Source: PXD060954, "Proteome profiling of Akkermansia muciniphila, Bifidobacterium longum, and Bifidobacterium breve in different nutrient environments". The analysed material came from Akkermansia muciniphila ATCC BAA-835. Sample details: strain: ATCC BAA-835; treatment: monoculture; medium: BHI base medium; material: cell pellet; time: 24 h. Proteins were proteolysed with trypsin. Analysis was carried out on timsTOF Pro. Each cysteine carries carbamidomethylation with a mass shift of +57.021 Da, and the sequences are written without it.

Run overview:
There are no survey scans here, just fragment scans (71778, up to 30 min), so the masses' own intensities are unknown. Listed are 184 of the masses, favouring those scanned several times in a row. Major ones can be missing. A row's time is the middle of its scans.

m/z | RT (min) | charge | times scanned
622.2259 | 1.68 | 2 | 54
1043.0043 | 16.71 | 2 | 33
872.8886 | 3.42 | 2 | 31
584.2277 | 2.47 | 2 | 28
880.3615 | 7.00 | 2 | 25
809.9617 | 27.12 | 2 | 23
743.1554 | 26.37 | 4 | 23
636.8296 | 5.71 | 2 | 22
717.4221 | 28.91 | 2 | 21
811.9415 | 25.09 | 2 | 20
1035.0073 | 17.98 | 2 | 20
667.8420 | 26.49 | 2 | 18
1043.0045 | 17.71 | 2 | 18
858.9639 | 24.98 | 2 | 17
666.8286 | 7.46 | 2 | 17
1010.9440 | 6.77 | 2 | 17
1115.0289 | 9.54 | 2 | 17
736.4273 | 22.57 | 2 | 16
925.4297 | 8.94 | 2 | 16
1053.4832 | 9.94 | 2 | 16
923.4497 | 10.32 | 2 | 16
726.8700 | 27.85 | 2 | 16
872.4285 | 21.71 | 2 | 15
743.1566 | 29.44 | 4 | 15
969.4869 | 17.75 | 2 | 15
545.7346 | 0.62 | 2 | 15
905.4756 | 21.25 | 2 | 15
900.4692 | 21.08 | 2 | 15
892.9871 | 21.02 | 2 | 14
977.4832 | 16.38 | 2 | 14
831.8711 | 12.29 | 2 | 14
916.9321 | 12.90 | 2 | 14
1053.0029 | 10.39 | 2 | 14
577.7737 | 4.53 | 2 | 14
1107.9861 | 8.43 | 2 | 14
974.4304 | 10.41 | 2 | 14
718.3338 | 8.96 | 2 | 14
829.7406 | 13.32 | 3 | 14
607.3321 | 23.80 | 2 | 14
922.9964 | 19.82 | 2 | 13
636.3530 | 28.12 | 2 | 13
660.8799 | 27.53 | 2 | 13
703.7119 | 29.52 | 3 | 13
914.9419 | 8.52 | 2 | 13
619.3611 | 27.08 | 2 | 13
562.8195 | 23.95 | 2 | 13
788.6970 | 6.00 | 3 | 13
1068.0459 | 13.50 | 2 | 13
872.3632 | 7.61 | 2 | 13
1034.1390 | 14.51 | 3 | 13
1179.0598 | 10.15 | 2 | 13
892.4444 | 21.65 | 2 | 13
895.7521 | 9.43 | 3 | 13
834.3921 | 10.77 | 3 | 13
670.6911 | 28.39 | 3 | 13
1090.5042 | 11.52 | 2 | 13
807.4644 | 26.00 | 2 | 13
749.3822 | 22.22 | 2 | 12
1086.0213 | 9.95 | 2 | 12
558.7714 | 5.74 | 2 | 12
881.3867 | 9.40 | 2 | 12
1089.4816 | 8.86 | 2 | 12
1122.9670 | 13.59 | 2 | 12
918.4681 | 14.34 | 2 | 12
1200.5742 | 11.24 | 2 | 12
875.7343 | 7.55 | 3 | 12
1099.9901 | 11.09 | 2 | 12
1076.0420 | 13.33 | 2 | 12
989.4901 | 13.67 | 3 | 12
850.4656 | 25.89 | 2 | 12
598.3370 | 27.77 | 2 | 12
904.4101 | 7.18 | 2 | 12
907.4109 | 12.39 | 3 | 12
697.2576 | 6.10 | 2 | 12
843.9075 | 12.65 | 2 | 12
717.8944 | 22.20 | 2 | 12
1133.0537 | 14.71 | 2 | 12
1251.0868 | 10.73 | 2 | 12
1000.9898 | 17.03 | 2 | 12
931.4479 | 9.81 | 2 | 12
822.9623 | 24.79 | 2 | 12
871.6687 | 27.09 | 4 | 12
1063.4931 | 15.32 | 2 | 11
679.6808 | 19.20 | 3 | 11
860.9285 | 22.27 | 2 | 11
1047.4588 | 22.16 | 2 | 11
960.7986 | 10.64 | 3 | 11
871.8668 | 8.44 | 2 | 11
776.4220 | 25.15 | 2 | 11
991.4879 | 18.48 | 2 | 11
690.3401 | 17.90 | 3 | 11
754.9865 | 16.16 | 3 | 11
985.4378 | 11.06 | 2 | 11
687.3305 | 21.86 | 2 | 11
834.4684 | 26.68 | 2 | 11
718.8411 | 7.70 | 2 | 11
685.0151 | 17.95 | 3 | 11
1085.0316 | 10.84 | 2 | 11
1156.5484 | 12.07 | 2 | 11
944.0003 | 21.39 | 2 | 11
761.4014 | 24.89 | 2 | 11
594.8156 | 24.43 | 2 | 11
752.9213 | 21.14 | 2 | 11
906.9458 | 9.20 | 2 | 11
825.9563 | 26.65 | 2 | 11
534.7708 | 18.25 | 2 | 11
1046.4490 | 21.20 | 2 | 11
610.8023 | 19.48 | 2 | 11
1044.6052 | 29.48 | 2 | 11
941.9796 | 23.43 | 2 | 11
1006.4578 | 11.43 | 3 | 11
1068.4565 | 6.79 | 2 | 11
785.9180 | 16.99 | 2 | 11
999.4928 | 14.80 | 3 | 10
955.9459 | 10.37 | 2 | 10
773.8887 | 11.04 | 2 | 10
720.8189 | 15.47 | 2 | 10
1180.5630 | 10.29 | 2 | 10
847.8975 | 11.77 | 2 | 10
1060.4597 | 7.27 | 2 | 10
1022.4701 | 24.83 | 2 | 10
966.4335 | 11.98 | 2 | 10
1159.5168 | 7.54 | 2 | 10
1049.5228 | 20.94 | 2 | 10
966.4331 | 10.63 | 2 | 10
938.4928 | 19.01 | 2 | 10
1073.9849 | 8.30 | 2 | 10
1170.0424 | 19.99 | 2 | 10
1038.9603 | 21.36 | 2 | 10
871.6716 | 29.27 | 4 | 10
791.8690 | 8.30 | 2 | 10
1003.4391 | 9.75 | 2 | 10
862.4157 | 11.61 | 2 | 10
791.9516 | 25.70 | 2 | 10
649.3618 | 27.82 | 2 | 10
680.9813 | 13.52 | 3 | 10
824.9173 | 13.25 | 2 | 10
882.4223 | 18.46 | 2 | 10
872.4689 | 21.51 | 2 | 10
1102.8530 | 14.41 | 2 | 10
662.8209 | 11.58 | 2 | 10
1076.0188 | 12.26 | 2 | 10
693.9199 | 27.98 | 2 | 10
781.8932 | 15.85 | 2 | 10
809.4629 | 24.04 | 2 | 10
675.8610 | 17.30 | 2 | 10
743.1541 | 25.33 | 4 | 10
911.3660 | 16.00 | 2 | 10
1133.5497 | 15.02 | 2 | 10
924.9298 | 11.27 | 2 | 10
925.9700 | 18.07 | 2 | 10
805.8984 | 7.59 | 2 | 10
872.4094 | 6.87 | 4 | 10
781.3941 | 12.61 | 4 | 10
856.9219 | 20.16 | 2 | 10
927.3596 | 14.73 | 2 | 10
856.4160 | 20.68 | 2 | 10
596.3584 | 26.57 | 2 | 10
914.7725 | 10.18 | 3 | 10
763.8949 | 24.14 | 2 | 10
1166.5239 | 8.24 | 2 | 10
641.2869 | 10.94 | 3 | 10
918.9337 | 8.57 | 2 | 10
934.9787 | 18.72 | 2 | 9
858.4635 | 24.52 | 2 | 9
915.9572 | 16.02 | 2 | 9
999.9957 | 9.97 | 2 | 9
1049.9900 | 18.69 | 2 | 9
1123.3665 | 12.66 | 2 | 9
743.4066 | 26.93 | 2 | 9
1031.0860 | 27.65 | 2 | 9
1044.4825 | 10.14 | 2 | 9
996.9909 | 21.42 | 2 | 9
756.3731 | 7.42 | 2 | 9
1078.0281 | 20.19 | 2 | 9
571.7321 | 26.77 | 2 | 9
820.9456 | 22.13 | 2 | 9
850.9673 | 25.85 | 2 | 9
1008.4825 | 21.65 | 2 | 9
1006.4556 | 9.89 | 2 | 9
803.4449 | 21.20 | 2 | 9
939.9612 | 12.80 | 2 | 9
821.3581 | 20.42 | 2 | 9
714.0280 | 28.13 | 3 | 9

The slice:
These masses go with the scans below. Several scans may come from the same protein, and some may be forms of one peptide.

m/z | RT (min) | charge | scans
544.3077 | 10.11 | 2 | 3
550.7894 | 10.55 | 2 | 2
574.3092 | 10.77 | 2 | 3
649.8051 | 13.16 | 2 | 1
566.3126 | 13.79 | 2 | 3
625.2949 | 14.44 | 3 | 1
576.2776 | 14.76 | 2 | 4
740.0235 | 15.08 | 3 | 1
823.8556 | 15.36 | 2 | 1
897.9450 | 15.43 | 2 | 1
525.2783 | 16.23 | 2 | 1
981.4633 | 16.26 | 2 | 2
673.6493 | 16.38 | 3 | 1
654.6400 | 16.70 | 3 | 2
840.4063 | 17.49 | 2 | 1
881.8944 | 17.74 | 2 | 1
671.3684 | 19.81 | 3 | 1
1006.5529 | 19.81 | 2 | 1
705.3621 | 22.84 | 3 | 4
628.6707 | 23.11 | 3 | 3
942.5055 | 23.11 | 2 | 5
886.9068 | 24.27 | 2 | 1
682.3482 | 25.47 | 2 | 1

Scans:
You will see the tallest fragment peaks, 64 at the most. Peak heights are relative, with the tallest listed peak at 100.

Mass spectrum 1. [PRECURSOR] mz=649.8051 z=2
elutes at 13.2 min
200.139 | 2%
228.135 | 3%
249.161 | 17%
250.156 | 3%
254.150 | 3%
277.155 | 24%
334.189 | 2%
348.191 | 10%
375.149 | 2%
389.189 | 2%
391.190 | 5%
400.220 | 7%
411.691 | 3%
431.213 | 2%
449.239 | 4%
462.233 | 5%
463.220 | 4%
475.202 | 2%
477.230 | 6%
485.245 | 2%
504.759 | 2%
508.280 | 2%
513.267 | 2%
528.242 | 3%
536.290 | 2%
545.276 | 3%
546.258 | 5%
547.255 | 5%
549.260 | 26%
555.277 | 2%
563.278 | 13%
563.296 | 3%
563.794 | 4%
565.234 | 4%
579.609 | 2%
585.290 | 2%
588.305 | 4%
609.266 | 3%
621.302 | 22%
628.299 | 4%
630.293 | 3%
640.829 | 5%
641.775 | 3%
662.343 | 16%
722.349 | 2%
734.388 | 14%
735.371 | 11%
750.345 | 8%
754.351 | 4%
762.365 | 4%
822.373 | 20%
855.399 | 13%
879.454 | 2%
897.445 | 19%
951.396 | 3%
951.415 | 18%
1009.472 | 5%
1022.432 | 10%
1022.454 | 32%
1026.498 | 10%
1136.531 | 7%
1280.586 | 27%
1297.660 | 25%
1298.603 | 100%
Peak labels: y(3) = 391.190, y(4) = 462.233, y(5) = 549.260, y(6) = 662.343, y(7) = 822.373, y(7)++ = 411.691, y(8) = 951.415, y(9) = 1022.454, b(2) = 277.155, b(3) = 348.191, b(4) = 477.230, b(6) = 750.345, a(2) = 249.161, a(4) = 449.239, a(6) = 722.349, parent = 1298.603, int. SAES = 375.149
Peptide call: YLAECLSAESR
Assignment confidence: confident
Protein: General substrate transporter (Amuc_0419, B2UNE5)

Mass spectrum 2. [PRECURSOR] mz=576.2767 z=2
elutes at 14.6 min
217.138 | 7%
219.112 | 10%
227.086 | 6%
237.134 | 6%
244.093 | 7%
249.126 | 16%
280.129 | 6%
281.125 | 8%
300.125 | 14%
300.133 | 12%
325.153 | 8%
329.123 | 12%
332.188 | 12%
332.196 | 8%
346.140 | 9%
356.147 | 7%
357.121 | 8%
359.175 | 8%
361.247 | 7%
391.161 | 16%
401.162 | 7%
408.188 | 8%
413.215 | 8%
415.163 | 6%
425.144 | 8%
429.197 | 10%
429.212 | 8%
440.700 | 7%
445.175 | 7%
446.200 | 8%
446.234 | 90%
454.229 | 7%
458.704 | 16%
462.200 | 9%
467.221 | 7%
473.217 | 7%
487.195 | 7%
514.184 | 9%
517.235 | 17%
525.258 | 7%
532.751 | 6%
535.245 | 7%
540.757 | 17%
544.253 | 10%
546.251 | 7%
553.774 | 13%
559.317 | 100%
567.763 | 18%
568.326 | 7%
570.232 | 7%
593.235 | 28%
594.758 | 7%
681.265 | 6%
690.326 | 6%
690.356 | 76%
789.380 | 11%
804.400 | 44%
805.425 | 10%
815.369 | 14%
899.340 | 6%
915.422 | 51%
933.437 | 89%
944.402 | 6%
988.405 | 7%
Peak labels: y(4) = 446.234, y(5) = 559.317, y(6) = 690.356, y(7) = 804.400, y(8) = 933.437, y(8)++ = 467.221, y(9)++ = 540.757, b(2) = 219.112, b(4) = 462.200, b(5) = 593.235, y(4)-NH3 = 429.212, y(8)-H2O = 915.422, b(4)-NH3 = 445.175, b(9)-NH3 = 988.405, parent-NH3++ = 567.763, int. EN = 244.093, int. NML = 359.175, int. FEN = 391.161, int. LNNA = 413.215, int. NMLN = 473.217
Peptide call: AFENMLNNAK
Assignment confidence: confident
Protein: Band 7 protein (Amuc_1175, B2URB5)

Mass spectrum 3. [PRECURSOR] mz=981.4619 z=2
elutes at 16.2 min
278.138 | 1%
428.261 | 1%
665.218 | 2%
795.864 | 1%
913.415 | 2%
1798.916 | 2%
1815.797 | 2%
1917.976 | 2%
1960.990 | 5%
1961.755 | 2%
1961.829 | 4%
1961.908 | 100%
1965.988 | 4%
Peak labels: y(7) = 913.415, b(15) = 1815.797, parent = 1961.908
Peptide call: AKEVFDEMVHIEEEEK
Assignment confidence: possible
Protein: General substrate transporter (Amuc_0419, B2UNE5), if the peptide is right

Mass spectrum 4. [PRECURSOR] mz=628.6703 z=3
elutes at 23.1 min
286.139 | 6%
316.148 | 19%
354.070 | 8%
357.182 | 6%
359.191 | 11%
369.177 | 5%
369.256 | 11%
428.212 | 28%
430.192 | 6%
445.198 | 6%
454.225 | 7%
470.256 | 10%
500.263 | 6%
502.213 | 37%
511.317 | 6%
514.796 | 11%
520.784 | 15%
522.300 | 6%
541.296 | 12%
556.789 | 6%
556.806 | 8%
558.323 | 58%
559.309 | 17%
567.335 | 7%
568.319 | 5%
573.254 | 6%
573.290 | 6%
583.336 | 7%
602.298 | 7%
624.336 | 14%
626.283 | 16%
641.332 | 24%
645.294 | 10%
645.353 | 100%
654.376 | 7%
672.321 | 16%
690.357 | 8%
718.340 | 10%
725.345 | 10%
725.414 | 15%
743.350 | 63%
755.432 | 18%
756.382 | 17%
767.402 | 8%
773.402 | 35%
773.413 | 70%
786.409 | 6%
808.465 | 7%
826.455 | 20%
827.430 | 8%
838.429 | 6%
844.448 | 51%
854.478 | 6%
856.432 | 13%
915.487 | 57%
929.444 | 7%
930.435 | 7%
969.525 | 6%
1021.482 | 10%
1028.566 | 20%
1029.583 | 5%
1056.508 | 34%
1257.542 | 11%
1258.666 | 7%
Peak labels: y(5) = 558.323, y(6) = 645.353, y(7) = 773.413, y(8) = 844.448, y(9) = 915.487, y(10) = 1028.566, y(10)++ = 514.796, b(3) = 316.148, b(5) = 502.213, b(7) = 672.321, b(8) = 743.350, b(9) = 856.432, b(10) = 969.525, y(5)-NH3 = 541.296, y(7)-NH3 = 756.382, y(8)-NH3 = 827.430, b(4)-H2O = 369.177, b(8)-H2O = 725.345, b(9)-H2O = 838.429, int. ADV = 286.139
Peptide call: DVTADVAALLAAQSPSVQK
Assignment confidence: confident
Protein: General substrate transporter (Amuc_0419, B2UNE5)

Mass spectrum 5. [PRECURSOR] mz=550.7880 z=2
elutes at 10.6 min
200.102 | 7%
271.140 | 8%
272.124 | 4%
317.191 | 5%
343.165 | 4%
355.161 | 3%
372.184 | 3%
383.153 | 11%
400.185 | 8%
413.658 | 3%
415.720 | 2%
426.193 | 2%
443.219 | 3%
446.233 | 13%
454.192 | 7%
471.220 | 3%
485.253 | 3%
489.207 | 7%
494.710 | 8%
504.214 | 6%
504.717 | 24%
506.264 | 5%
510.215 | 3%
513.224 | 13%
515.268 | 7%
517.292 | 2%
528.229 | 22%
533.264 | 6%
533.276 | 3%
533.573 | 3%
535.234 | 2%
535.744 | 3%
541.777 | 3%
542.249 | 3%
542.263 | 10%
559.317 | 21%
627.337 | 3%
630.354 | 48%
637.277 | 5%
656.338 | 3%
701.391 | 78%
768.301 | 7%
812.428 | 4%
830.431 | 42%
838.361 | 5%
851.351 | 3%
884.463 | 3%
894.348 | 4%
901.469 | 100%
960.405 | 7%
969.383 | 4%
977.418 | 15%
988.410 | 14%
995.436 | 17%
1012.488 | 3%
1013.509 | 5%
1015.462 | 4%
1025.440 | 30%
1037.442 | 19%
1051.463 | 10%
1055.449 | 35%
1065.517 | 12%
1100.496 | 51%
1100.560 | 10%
Peak labels: y(3) = 317.191, y(4) = 446.233, y(5) = 559.317, y(6) = 630.354, y(7) = 701.391, y(8) = 830.431, y(8)++ = 415.720, y(9) = 901.469, y(10)++ = 515.268, b(2) = 200.102, b(3) = 271.140, b(4) = 400.185, b(5) = 471.220, y(8)-H2O = 812.428, y(10)-H2O++ = 506.264, b(4)-NH3 = 383.153, b(5)-NH3 = 454.192, a(4) = 372.184, parent-H2O++ = 541.777, parent = 1100.560, int. AEA = 272.124
Peptide call: AQAEAALEAAR
Assignment confidence: confident
Protein: Band 7 protein (Amuc_1175, B2URB5)

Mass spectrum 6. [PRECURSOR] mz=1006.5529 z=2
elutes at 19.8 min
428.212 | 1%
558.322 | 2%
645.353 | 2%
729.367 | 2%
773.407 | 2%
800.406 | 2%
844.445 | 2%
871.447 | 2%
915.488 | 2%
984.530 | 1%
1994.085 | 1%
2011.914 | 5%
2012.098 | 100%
Compared with scan 4, the neutral mass is about 128.10 Da heavier. Recurring here: scan 4's y(5), y(6), y(7), y(8) and y(9). Moved by the same mass: scan 4's b(7) to 800.406 (b(8) here), b(8) to 871.447 (b(9) here), b(9) to 984.530 (b(10) here).
Peak labels: y(5) = 558.322, y(6) = 645.353, y(7) = 773.407, y(8) = 844.445, y(9) = 915.488, b(7) = 729.367, b(8) = 800.406, b(9) = 871.447, b(10) = 984.530, parent = 2012.098
Peptide call: KDVTADVAALLAAQSPSVQK
Assignment confidence: probable
Protein: General substrate transporter (Amuc_0419, B2UNE5)

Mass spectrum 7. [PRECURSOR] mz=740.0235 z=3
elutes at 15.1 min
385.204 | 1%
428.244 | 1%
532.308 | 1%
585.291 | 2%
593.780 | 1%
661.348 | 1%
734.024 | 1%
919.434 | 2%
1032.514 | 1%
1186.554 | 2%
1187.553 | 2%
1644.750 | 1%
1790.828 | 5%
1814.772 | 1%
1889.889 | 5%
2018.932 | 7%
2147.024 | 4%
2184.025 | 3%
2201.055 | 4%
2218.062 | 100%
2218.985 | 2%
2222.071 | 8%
Peak labels: y(4) = 532.308, y(5) = 661.348, y(7) = 919.434, y(8) = 1032.514, y(9)++ = 585.291, y(14) = 1790.828, y(15) = 1889.889, y(16) = 2018.932, y(17) = 2147.024, b(10) = 1186.554, b(10)++ = 593.780, parent-H2O+++ = 734.024, parent = 2218.062, b(10) 13C = 1187.553
Peptide call: AKEVFDEMVHIEEEEKQK
Assignment confidence: confident
Protein: General substrate transporter (Amuc_0419, B2UNE5)

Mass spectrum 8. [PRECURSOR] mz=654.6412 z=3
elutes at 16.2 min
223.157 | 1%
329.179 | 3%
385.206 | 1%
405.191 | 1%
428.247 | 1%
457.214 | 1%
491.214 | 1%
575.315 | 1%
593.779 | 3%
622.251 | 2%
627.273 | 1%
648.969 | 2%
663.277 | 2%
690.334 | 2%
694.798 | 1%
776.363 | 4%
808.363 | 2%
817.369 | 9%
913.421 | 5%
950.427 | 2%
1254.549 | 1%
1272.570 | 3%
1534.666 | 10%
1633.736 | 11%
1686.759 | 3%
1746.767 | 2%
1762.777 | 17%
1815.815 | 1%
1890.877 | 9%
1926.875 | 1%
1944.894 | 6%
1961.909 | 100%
Relative to scan 7, this peptide measures about 256.15 Da lighter. Recurring here: scan 7's b(10)++. Moved by the same mass, divided by the ion's charge: scan 7's y(5) to 405.191 (y(3) here), y(7) to 663.277 (y(5) here), y(8) to 776.363 (y(6) here), y(9)++ to 457.214 (y(7)++ here), y(14) to 1534.666 (y(12) here).
Peak labels: y(3) = 405.191, y(5) = 663.277, y(6) = 776.363, y(7) = 913.421, y(7)++ = 457.214, y(10) = 1272.570, y(12) = 1534.666, y(13) = 1633.736, y(13)++ = 817.369, y(14) = 1762.777, y(15) = 1890.877, b(3) = 329.179, b(4) = 428.247, b(5) = 575.315, b(6) = 690.334, b(8) = 950.427, b(10)++ = 593.779, b(14) = 1686.759, b(15) = 1815.815, y(10)-H2O = 1254.549, y(13)-H2O++ = 808.363, parent-NH3+++ = 648.969, parent = 1961.909, int. EVFD = 491.214
Peptide call: AKEVFDEMVHIEEEEK
Assignment confidence: confident
Protein: General substrate transporter (Amuc_0419, B2UNE5)

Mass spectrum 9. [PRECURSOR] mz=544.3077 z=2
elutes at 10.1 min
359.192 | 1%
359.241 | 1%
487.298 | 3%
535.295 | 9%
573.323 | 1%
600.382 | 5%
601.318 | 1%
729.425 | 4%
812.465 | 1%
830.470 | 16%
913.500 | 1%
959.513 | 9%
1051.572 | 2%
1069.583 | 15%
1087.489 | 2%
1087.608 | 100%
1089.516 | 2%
Peak labels: y(3) = 359.241, y(4) = 487.298, y(5) = 600.382, y(6) = 729.425, y(7) = 830.470, y(8) = 959.513, b(3) = 359.192, b(5) = 601.318, b(8) = 913.500, y(7)-H2O = 812.465, a(5) = 573.323, parent = 1087.608
Peptide call: KETELQIAR
Assignment confidence: confident
Protein: Band 7 protein (Amuc_1175, B2URB5)

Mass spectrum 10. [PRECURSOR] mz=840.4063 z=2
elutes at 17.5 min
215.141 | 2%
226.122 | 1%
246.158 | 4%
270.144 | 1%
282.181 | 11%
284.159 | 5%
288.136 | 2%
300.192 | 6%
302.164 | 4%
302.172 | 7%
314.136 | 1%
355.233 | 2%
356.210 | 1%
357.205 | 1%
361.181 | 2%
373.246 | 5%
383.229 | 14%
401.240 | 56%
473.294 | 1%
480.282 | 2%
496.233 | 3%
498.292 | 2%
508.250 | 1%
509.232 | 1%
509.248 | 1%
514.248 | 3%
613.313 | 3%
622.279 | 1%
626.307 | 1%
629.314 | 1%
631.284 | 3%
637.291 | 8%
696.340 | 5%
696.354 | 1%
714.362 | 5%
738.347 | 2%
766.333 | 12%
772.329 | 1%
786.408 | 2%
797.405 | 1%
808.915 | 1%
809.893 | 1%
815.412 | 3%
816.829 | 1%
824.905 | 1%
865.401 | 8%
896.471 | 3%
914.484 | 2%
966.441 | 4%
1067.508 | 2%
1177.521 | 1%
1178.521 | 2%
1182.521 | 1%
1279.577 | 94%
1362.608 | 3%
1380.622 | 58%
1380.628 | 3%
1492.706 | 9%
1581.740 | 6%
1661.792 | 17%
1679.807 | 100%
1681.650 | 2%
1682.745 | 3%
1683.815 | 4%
Peak labels: y(2) = 246.158, y(3) = 361.181, y(4) = 508.250, y(5) = 637.291, y(6) = 766.333, y(7) = 865.401, y(8) = 966.441, y(9) = 1067.508, y(10) = 1182.521, y(11) = 1279.577, y(12) = 1380.628, b(3) = 300.192, b(4) = 401.240, b(5) = 498.292, b(6) = 613.313, b(7) = 714.362, b(8) = 815.412, b(9) = 914.484, y(11)-H2O++ = 631.284, y(12)-H2O = 1362.608, y(13)-H2O++ = 738.347, b(3)-H2O = 282.181, b(4)-H2O = 383.229, b(5)-H2O = 480.282, b(7)-H2O = 696.354, b(8)-H2O = 797.405, b(9)-H2O = 896.471, a(4) = 373.246, parent = 1679.807, int. IT = 215.141, int. SIT-H2O = 284.159, int. SIT = 302.172, int. TPD = 314.136, int. PDTTV = 514.248
Peptide call: VSITPDTTVEEFDAR
Assignment confidence: confident
Protein: Band 7 protein (Amuc_1175, B2URB5)

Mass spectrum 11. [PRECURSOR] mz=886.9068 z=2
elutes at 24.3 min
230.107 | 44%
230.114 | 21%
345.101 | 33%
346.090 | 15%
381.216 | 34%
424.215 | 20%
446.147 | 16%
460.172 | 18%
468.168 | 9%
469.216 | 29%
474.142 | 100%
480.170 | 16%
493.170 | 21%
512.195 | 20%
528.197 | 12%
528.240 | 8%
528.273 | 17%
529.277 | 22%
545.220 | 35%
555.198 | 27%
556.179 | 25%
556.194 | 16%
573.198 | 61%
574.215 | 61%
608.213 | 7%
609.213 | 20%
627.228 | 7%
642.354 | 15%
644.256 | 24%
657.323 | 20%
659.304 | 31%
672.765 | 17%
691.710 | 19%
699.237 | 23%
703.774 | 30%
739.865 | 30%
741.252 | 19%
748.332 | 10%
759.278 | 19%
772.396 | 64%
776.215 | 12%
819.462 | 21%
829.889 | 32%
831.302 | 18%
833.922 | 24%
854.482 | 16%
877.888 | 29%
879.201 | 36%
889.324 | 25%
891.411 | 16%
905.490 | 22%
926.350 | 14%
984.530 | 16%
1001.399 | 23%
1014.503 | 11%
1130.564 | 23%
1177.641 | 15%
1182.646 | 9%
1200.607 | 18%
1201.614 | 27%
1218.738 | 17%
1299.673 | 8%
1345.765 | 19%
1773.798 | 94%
Peak labels: y(3) = 381.216, y(4) = 528.273, y(6) = 772.396, y(10) = 1200.607, y(11) = 1299.673, y(14)++ = 829.889, b(3) = 345.101, b(4) = 474.142, b(6) = 644.256, b(7) = 759.278, b(9) = 1001.399, b(5)-H2O = 555.198, b(5)-NH3 = 556.194, b(6)-NH3 = 627.228, parent-H2O++ = 877.888
Peptide call: NDDEVADEIMLFAYK
Assignment confidence: confident
Protein: Band 7 protein (Amuc_1175, B2URB5)

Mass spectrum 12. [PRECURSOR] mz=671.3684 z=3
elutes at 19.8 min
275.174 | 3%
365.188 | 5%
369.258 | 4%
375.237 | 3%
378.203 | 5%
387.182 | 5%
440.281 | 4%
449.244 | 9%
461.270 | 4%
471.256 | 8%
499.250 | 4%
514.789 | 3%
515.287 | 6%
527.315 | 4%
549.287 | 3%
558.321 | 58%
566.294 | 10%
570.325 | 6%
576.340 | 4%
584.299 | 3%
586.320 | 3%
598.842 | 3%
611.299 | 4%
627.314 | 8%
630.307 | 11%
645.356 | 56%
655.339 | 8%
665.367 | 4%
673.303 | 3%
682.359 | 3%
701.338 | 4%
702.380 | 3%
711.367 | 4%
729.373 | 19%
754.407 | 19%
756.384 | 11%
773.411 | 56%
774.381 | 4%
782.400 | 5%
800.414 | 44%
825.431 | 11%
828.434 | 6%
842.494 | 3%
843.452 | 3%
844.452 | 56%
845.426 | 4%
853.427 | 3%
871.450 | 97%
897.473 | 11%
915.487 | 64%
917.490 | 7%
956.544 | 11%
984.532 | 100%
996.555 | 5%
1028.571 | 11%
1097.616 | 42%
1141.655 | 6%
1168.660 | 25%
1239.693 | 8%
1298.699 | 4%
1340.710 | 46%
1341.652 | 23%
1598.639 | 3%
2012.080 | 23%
The same neutral mass as scan 6, at another charge and at about the same time. Recurring here: scan 6's b(8), b(9), b(10), y(5), y(6), y(7), y(8) and y(9).
Peak labels: y(2) = 275.174, y(4) = 461.270, y(5) = 558.321, y(6) = 645.356, y(7) = 773.411, y(8) = 844.452, y(9) = 915.487, y(10) = 1028.571, y(10)++ = 514.789, y(11) = 1141.655, b(5) = 515.287, b(6) = 630.307, b(7) = 729.373, b(7)++ = 365.188, b(8) = 800.414, b(9) = 871.450, b(10) = 984.532, b(11) = 1097.616, b(12) = 1168.660, b(13) = 1239.693, y(7)-NH3 = 756.384, y(7)-H2O++ = 378.203, y(9)-H2O = 897.473, y(9)-H2O++ = 449.244, b(7)-H2O = 711.367, b(8)-H2O = 782.400, a(9) = 843.452, a(10) = 956.544, parent-H2O+++ = 665.367
Peptide call: KDVTADVAALLAAQSPSVQK
Assignment confidence: confident
Protein: General substrate transporter (Amuc_0419, B2UNE5)

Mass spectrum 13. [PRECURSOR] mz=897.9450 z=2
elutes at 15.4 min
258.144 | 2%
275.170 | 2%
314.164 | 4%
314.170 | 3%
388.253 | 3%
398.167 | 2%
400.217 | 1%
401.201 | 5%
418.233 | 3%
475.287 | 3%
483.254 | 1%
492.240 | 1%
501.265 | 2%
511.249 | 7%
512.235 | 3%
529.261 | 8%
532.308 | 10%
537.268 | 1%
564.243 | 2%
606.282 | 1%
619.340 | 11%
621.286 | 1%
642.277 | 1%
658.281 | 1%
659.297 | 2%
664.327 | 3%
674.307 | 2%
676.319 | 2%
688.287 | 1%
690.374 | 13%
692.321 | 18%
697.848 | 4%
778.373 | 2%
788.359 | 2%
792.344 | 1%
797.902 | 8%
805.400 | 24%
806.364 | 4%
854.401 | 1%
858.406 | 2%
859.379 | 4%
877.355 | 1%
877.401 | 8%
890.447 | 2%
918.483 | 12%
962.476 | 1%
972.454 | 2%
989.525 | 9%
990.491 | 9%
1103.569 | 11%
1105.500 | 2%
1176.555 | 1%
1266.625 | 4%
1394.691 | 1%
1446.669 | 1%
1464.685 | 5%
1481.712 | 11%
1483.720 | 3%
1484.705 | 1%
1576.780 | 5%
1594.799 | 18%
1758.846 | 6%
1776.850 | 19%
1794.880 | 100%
Peak labels: y(2) = 275.170, y(3) = 388.253, y(4) = 475.287, y(5) = 532.308, y(6) = 619.340, y(7) = 690.374, y(8) = 805.400, y(9) = 918.483, y(10) = 989.525, y(11) = 1103.569, y(12) = 1266.625, y(13) = 1394.691, y(13)++ = 697.848, y(14) = 1481.712, y(15) = 1594.799, y(15)++ = 797.902, b(3) = 314.170, b(4) = 401.201, b(5) = 529.261, b(6) = 692.321, b(7) = 806.364, b(8) = 877.401, b(9) = 990.491, b(10) = 1105.500, b(11) = 1176.555, y(2)-NH3 = 258.144, y(14)-NH3 = 1464.685, y(15)-H2O = 1576.780, b(5)-H2O = 511.249, b(5)-NH3 = 512.235, b(6)-H2O = 674.307, b(7)-H2O = 788.359, b(8)-H2O = 859.379, a(5) = 501.265, a(6) = 664.327, a(7) = 778.373, parent = 1794.880, int. LSQY = 492.240
Peptide call: AELSQYNALDASGSLQK
Assignment confidence: confident
Protein: Band 7 protein (Amuc_1175, B2URB5)

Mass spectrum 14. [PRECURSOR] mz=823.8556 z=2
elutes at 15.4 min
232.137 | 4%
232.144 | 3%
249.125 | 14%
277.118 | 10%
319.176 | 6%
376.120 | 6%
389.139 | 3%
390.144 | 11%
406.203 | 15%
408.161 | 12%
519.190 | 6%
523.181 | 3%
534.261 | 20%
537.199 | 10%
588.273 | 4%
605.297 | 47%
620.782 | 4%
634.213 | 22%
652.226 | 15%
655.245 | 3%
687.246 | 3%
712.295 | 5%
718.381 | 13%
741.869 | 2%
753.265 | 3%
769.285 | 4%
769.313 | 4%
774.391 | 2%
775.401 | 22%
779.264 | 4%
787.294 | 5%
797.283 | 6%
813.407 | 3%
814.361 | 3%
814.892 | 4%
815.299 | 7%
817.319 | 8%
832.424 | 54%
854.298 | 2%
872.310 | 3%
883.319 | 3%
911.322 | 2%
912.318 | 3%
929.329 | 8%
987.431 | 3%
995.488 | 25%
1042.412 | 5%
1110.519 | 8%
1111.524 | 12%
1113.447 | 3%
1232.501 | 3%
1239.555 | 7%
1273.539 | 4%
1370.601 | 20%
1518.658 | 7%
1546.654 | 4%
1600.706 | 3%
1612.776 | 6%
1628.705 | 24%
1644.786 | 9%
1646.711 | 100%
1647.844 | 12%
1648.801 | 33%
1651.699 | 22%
Peak labels: y(2) = 232.137, y(3) = 319.176, y(4) = 406.203, y(5) = 534.261, y(6) = 605.297, y(7) = 718.381, y(8) = 775.401, y(9) = 832.424, y(10) = 995.488, y(11) = 1110.519, y(12) = 1239.555, y(13) = 1370.601, b(2) = 277.118, b(3) = 408.161, b(4) = 537.199, b(5) = 652.226, b(6) = 815.299, b(7) = 872.310, b(8) = 929.329, b(9) = 1042.412, b(10) = 1113.447, y(6)-NH3 = 588.273, b(3)-H2O = 390.144, b(4)-H2O = 519.190, b(5)-H2O = 634.213, b(6)-H2O = 797.283, b(7)-H2O = 854.298, b(8)-H2O = 911.322, a(2) = 249.125, a(6) = 787.294, parent = 1646.711, int. FMED = 523.181, b(8)-H2O 13C = 912.318
Peptide call: EFMEDYGGIAQSSGR
Assignment confidence: confident
Protein: Band 7 protein (Amuc_1175, B2URB5)

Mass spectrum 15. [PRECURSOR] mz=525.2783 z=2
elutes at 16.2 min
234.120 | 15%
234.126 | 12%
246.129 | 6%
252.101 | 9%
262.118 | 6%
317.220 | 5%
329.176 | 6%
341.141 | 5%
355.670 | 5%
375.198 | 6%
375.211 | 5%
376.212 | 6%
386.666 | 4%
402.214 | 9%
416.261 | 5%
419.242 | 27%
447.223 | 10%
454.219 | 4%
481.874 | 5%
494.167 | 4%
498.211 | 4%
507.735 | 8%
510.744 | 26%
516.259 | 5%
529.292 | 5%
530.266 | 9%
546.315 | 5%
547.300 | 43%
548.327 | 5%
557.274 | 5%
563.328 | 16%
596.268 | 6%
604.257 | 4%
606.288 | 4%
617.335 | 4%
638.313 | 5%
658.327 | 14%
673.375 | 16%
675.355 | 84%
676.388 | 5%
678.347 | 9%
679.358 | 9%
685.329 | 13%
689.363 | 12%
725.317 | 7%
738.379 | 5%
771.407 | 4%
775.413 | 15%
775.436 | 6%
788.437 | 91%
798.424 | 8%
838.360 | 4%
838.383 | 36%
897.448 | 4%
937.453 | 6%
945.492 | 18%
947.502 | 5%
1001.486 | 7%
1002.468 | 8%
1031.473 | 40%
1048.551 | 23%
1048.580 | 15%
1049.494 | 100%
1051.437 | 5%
Peak labels: y(3) = 419.242, y(4) = 547.300, y(5) = 675.355, y(6) = 788.437, b(2) = 262.118, b(3) = 375.198, y(3)-NH3 = 402.214, y(4)-NH3 = 530.266, y(5)-NH3 = 658.327, y(6)-NH3 = 771.407, a(2) = 234.126
Peptide call: NFIQQPFR
Assignment confidence: confident
Protein: Band 7 protein (Amuc_1175, B2URB5)

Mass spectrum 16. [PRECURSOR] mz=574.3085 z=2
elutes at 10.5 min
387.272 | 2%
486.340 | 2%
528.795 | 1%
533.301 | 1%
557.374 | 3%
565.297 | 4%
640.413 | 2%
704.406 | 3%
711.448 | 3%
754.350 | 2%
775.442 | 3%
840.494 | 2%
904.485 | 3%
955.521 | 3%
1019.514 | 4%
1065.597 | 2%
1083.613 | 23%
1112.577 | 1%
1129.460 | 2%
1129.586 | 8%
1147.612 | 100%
Peak labels: y(3) = 387.272, y(4) = 486.340, y(5) = 557.374, y(6) = 704.406, y(7) = 775.442, y(8) = 904.485, y(9) = 1019.514, y(6)-CH4SO = 640.413, y(7)-CH4SO = 711.448, y(8)-CH4SO = 840.494, y(9)-CH4SO = 955.521, parent-H2O++ = 565.297, parent = 1147.612
Peptide call: KDEAM(+15.99)AVLVR
Assignment confidence: probable
Protein: General substrate transporter (Amuc_0419, B2UNE5)

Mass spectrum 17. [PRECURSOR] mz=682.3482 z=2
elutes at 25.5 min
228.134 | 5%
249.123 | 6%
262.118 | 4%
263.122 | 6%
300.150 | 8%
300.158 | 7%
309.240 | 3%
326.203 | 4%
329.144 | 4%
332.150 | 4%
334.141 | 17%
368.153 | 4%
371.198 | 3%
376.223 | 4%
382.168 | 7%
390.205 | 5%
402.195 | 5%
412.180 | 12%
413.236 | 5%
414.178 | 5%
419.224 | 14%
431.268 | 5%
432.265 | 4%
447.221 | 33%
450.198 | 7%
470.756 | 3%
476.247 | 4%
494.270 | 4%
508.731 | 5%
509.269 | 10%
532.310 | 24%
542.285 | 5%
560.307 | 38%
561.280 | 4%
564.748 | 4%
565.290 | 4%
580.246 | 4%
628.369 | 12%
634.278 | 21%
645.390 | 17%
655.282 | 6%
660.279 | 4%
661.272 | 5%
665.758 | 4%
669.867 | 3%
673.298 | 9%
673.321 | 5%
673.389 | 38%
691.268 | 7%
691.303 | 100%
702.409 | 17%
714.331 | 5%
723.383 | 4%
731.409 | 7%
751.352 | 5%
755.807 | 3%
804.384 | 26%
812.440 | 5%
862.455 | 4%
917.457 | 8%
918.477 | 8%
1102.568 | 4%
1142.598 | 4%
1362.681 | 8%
Peak labels: y(2) = 262.118, y(4) = 450.198, y(6) = 634.278, y(7) = 691.303, y(8) = 804.384, y(9) = 917.457, b(3) = 334.141, b(4) = 447.221, b(5) = 560.307, b(6) = 673.389, b(11) = 1102.568, y(7)-H2O = 673.298, a(2) = 249.123, a(4) = 419.224, a(5) = 532.310, a(6) = 645.390, int. GPSS = 329.144, int. EGIL = 413.236
Peptide call: FEGILIGPSSTGW
Assignment confidence: confident
Protein: Band 7 protein (Amuc_1175, B2URB5)

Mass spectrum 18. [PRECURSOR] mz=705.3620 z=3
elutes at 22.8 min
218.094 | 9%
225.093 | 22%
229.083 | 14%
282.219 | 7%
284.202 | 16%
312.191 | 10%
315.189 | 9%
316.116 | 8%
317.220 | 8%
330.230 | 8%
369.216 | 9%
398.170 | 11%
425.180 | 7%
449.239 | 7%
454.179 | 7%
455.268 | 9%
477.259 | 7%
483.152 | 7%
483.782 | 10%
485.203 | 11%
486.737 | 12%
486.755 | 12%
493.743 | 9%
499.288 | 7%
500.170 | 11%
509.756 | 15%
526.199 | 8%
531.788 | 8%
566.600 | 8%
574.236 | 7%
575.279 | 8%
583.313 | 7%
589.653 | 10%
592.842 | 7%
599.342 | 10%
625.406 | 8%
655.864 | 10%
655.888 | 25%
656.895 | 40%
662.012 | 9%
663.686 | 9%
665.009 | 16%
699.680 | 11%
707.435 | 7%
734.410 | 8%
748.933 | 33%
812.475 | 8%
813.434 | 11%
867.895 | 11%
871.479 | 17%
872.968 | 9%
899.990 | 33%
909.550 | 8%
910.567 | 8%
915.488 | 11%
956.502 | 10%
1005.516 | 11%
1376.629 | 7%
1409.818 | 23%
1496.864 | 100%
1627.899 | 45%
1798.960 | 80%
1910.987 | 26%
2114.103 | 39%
Peak labels: y(11)++ = 599.342, y(12)++ = 655.888, y(13) = 1409.818, y(14) = 1496.864, y(14)++ = 748.933, y(15) = 1627.899, y(16)++ = 871.479, y(17) = 1798.960, y(17)++ = 899.990, b(3) = 316.116, y(8)-NH3++ = 449.239, y(18)-NH3 = 1910.987, parent-NH3+++ = 699.680
Peptide call: DAEGNMSVLGILNLDKEPAK
Assignment confidence: probable
Protein: Band 7 protein (Amuc_1175, B2URB5)

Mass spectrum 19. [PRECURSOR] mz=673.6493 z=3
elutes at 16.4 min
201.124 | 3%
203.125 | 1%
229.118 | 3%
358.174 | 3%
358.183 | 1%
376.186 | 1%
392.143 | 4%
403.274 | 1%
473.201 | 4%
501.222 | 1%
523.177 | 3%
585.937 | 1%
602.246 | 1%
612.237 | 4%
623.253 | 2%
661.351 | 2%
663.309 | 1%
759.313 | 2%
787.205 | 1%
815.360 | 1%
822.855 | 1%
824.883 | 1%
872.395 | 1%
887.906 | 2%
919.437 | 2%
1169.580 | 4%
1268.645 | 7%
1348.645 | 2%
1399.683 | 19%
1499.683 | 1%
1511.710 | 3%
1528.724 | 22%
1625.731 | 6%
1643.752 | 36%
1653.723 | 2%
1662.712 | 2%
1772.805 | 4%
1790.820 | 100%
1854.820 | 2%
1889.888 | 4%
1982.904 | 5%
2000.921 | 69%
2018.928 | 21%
Compared with scan 7, the neutral mass is about 199.12 Da lighter. Shared peaks include scan 7's y(5), y(7), y(14) and y(15).
Peak labels: y(5) = 661.351, y(7) = 919.437, y(9) = 1169.580, y(10) = 1268.645, y(11) = 1399.683, y(12) = 1528.724, y(13) = 1643.752, y(14) = 1790.820, y(15) = 1889.888, b(2) = 229.118, b(3) = 376.186, y(12)-NH3 = 1511.710, y(13)-H2O = 1625.731, y(14)-H2O = 1772.805, b(3)-H2O = 358.174, b(4)-H2O = 473.201, b(5)-H2O = 602.246, b(15)-H2O = 1854.820, a(2) = 201.124, parent = 2018.928, int. FDE = 392.143
Peptide call: EVFDEMVHIEEEEKQK
Assignment confidence: confident
Protein: General substrate transporter (Amuc_0419, B2UNE5)

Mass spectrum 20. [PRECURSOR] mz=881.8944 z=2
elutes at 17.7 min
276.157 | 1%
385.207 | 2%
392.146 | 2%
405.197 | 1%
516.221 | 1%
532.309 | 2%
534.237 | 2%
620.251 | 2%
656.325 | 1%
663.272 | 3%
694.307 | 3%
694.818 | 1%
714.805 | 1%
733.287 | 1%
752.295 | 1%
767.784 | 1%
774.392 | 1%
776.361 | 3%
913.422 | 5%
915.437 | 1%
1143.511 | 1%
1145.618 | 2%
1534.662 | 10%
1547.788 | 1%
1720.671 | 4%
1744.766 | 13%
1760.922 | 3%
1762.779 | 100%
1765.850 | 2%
Relative to scan 8, this peptide measures about 199.13 Da lighter. Recurring here: scan 8's y(3), y(5), y(6), y(7) and y(12).
Peak labels: y(2) = 276.157, y(3) = 405.197, y(4) = 534.237, y(5) = 663.272, y(6) = 776.361, y(7) = 913.422, y(9) = 1143.511, y(11)++ = 694.307, y(12) = 1534.662, b(5) = 620.251, y(4)-H2O = 516.221, b(6)-H2O = 733.287, parent = 1762.779
Peptide call: EVFDEMVHIEEEEK
Assignment confidence: confident
Protein: General substrate transporter (Amuc_0419, B2UNE5)

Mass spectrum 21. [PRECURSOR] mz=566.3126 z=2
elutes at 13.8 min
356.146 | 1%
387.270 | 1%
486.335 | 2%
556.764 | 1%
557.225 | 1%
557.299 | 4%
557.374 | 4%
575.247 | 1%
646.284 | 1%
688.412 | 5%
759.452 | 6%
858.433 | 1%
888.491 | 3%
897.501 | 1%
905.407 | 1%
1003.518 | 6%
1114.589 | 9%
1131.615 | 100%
Compared with scan 16, the neutral mass is about 15.99 Da lighter. The peaks in common include that scan's y(3), y(4) and y(5). Shifted by that mass: that scan's y(6) to 688.412, y(7) to 759.452, y(8) to 888.491, y(9) to 1003.518.
Peak labels: y(3) = 387.270, y(4) = 486.335, y(5) = 557.374, y(6) = 688.412, y(7) = 759.452, y(8) = 888.491, y(9) = 1003.518, b(5) = 575.247, b(6) = 646.284, b(8) = 858.433, b(3)-NH3 = 356.146, parent-H2O++ = 557.299, parent = 1131.615
Peptide call: KDEAMAVLVR
Assignment confidence: confident
Protein: General substrate transporter (Amuc_0419, B2UNE5)

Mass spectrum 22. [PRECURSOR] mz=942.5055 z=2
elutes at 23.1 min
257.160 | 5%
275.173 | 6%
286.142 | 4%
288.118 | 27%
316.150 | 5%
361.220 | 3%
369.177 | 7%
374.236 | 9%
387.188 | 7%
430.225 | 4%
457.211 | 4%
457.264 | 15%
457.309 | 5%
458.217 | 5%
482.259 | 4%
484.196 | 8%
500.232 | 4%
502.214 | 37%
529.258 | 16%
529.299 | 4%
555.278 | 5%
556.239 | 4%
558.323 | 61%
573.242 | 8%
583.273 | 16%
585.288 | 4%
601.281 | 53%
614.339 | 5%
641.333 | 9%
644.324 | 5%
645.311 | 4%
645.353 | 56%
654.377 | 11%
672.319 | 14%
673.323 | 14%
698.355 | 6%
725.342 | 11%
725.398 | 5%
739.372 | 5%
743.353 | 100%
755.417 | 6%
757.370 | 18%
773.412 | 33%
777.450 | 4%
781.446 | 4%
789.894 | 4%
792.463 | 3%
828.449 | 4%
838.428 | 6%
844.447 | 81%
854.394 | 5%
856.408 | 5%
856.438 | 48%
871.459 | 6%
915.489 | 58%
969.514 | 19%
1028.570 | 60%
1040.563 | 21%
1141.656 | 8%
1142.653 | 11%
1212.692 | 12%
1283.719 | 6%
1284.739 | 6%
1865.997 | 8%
Same neutral mass as scan 4, in a different charge state and at about the same time. The peaks in common include that scan's b(9), b(10), y(5), y(6), y(7), y(8), y(9) and y(10).
Peak labels: y(2) = 275.173, y(3) = 374.236, y(5) = 558.323, y(6) = 645.353, y(7) = 773.412, y(8) = 844.447, y(9) = 915.489, y(10) = 1028.570, y(11) = 1141.656, y(12) = 1212.692, y(13) = 1283.719, b(3) = 316.150, b(4) = 387.188, b(5) = 502.214, b(6) = 601.281, b(7) = 672.319, b(8) = 743.353, b(9) = 856.438, b(10) = 969.514, b(11) = 1040.563, y(2)-H2O = 257.160, b(4)-H2O = 369.177, b(5)-H2O = 484.196, b(6)-H2O = 583.273, b(8)-H2O = 725.342, b(9)-H2O = 838.428, a(7) = 644.324, a(9) = 828.449, int. TAD = 288.118, y(11) 13C = 1142.653
Peptide call: DVTADVAALLAAQSPSVQK
Assignment confidence: confident
Protein: General substrate transporter (Amuc_0419, B2UNE5)

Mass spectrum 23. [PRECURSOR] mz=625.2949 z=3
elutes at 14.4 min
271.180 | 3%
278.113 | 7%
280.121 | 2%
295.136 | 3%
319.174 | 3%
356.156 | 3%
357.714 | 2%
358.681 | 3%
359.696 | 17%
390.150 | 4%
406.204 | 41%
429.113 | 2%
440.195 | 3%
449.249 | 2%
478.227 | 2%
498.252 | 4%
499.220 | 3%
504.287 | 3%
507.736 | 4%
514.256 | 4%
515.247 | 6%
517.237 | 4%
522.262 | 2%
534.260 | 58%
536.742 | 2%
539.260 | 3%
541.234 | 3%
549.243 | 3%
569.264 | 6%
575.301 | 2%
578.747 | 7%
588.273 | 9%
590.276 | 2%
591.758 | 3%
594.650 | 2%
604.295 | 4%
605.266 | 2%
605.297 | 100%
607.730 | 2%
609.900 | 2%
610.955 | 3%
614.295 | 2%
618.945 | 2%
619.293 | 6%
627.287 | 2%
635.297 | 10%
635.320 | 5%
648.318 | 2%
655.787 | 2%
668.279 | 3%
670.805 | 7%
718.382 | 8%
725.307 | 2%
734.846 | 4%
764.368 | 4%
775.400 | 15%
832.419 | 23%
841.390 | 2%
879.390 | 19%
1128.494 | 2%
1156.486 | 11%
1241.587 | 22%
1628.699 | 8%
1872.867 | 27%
Compared with scan 14, the neutral mass is about 227.17 Da heavier. Shared peaks include scan 14's y(3), y(4), y(5), y(6), y(7), y(8) and y(9). Shifted by that mass: that scan's b(2) to 504.287 (b(4) here), b(3) to 635.320 (b(5) here), b(4) to 764.368 (b(6) here), b(5) to 879.390 (b(7) here), b(8) to 1156.486 (b(10) here).
Peak labels: y(3) = 319.174, y(4) = 406.204, y(5) = 534.260, y(6) = 605.297, y(7) = 718.382, y(7)++ = 359.696, y(8) = 775.400, y(9) = 832.419, y(10)++ = 498.252, b(4) = 504.287, b(5) = 635.320, b(6) = 764.368, b(7) = 879.390, b(7)++ = 440.195, b(10) = 1156.486, b(10)++ = 578.747, b(11)++ = 635.297, b(12)++ = 670.805, b(13)++ = 734.846, y(5)-NH3 = 517.237, y(6)-NH3 = 588.273, y(15)-H2O = 1628.699, b(9)-H2O++ = 541.234, b(16)-H2O++ = 841.390, a(10) = 1128.494, parent-H2O+++ = 619.293, int. YGG = 278.113
Peptide call: VKEFMEDYGGIAQSSGR
Assignment confidence: confident
Protein: Band 7 protein (Amuc_1175, B2URB5)

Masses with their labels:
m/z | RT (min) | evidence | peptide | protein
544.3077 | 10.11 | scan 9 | KETELQIAR | Band 7 protein (B2URB5)
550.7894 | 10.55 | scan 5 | AQAEAALEAAR | Band 7 protein (B2URB5)
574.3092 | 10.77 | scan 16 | KDEAM(+15.99)AVLVR | General substrate transporter (B2UNE5)
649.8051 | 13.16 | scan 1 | YLAECLSAESR | General substrate transporter (B2UNE5)
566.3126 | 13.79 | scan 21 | KDEAMAVLVR | General substrate transporter (B2UNE5)
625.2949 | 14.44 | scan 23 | VKEFMEDYGGIAQSSGR | Band 7 protein (B2URB5)
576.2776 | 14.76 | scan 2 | AFENMLNNAK | Band 7 protein (B2URB5)
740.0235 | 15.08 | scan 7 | AKEVFDEMVHIEEEEKQK | General substrate transporter (B2UNE5)
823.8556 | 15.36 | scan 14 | EFMEDYGGIAQSSGR | Band 7 protein (B2URB5)
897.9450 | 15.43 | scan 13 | AELSQYNALDASGSLQK | Band 7 protein (B2URB5)
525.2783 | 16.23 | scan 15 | NFIQQPFR | Band 7 protein (B2URB5)
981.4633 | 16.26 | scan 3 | AKEVFDEMVHIEEEEK (uncertain) | General substrate transporter (B2UNE5), if the peptide is right
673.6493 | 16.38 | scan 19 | EVFDEMVHIEEEEKQK | General substrate transporter (B2UNE5)
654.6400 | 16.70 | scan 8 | AKEVFDEMVHIEEEEK | General substrate transporter (B2UNE5)
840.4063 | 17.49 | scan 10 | VSITPDTTVEEFDAR | Band 7 protein (B2URB5)
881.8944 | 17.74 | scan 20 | EVFDEMVHIEEEEK | General substrate transporter (B2UNE5)
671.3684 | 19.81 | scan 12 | KDVTADVAALLAAQSPSVQK | General substrate transporter (B2UNE5)
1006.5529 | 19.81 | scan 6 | KDVTADVAALLAAQSPSVQK | General substrate transporter (B2UNE5)
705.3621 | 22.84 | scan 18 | DAEGNMSVLGILNLDKEPAK | Band 7 protein (B2URB5)
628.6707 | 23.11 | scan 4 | DVTADVAALLAAQSPSVQK | General substrate transporter (B2UNE5)
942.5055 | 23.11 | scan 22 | DVTADVAALLAAQSPSVQK | General substrate transporter (B2UNE5)
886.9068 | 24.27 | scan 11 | NDDEVADEIMLFAYK | Band 7 protein (B2URB5)
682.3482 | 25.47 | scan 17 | FEGILIGPSSTGW | Band 7 protein (B2URB5)

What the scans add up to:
- Scans 1, 4, 6, 7, 8, 12, 16, 19, 20, 21 and 22: 8 peptides of General substrate transporter (Amuc_0419, B2UNE5). These scans cover residues 134-144, 228-237, 244-261 and 377-396 of its 653 residues. Scan 3 may belong here too.
- Scans 2, 5, 9, 10, 11, 13, 14, 15, 17, 18 and 23: 11 peptides of Band 7 protein (Amuc_1175, B2URB5). These scans cover residues 55-67, 76-90, 118-157, 162-178, 229-237, 282-292, 314-323 and 331-350 of its 350 residues.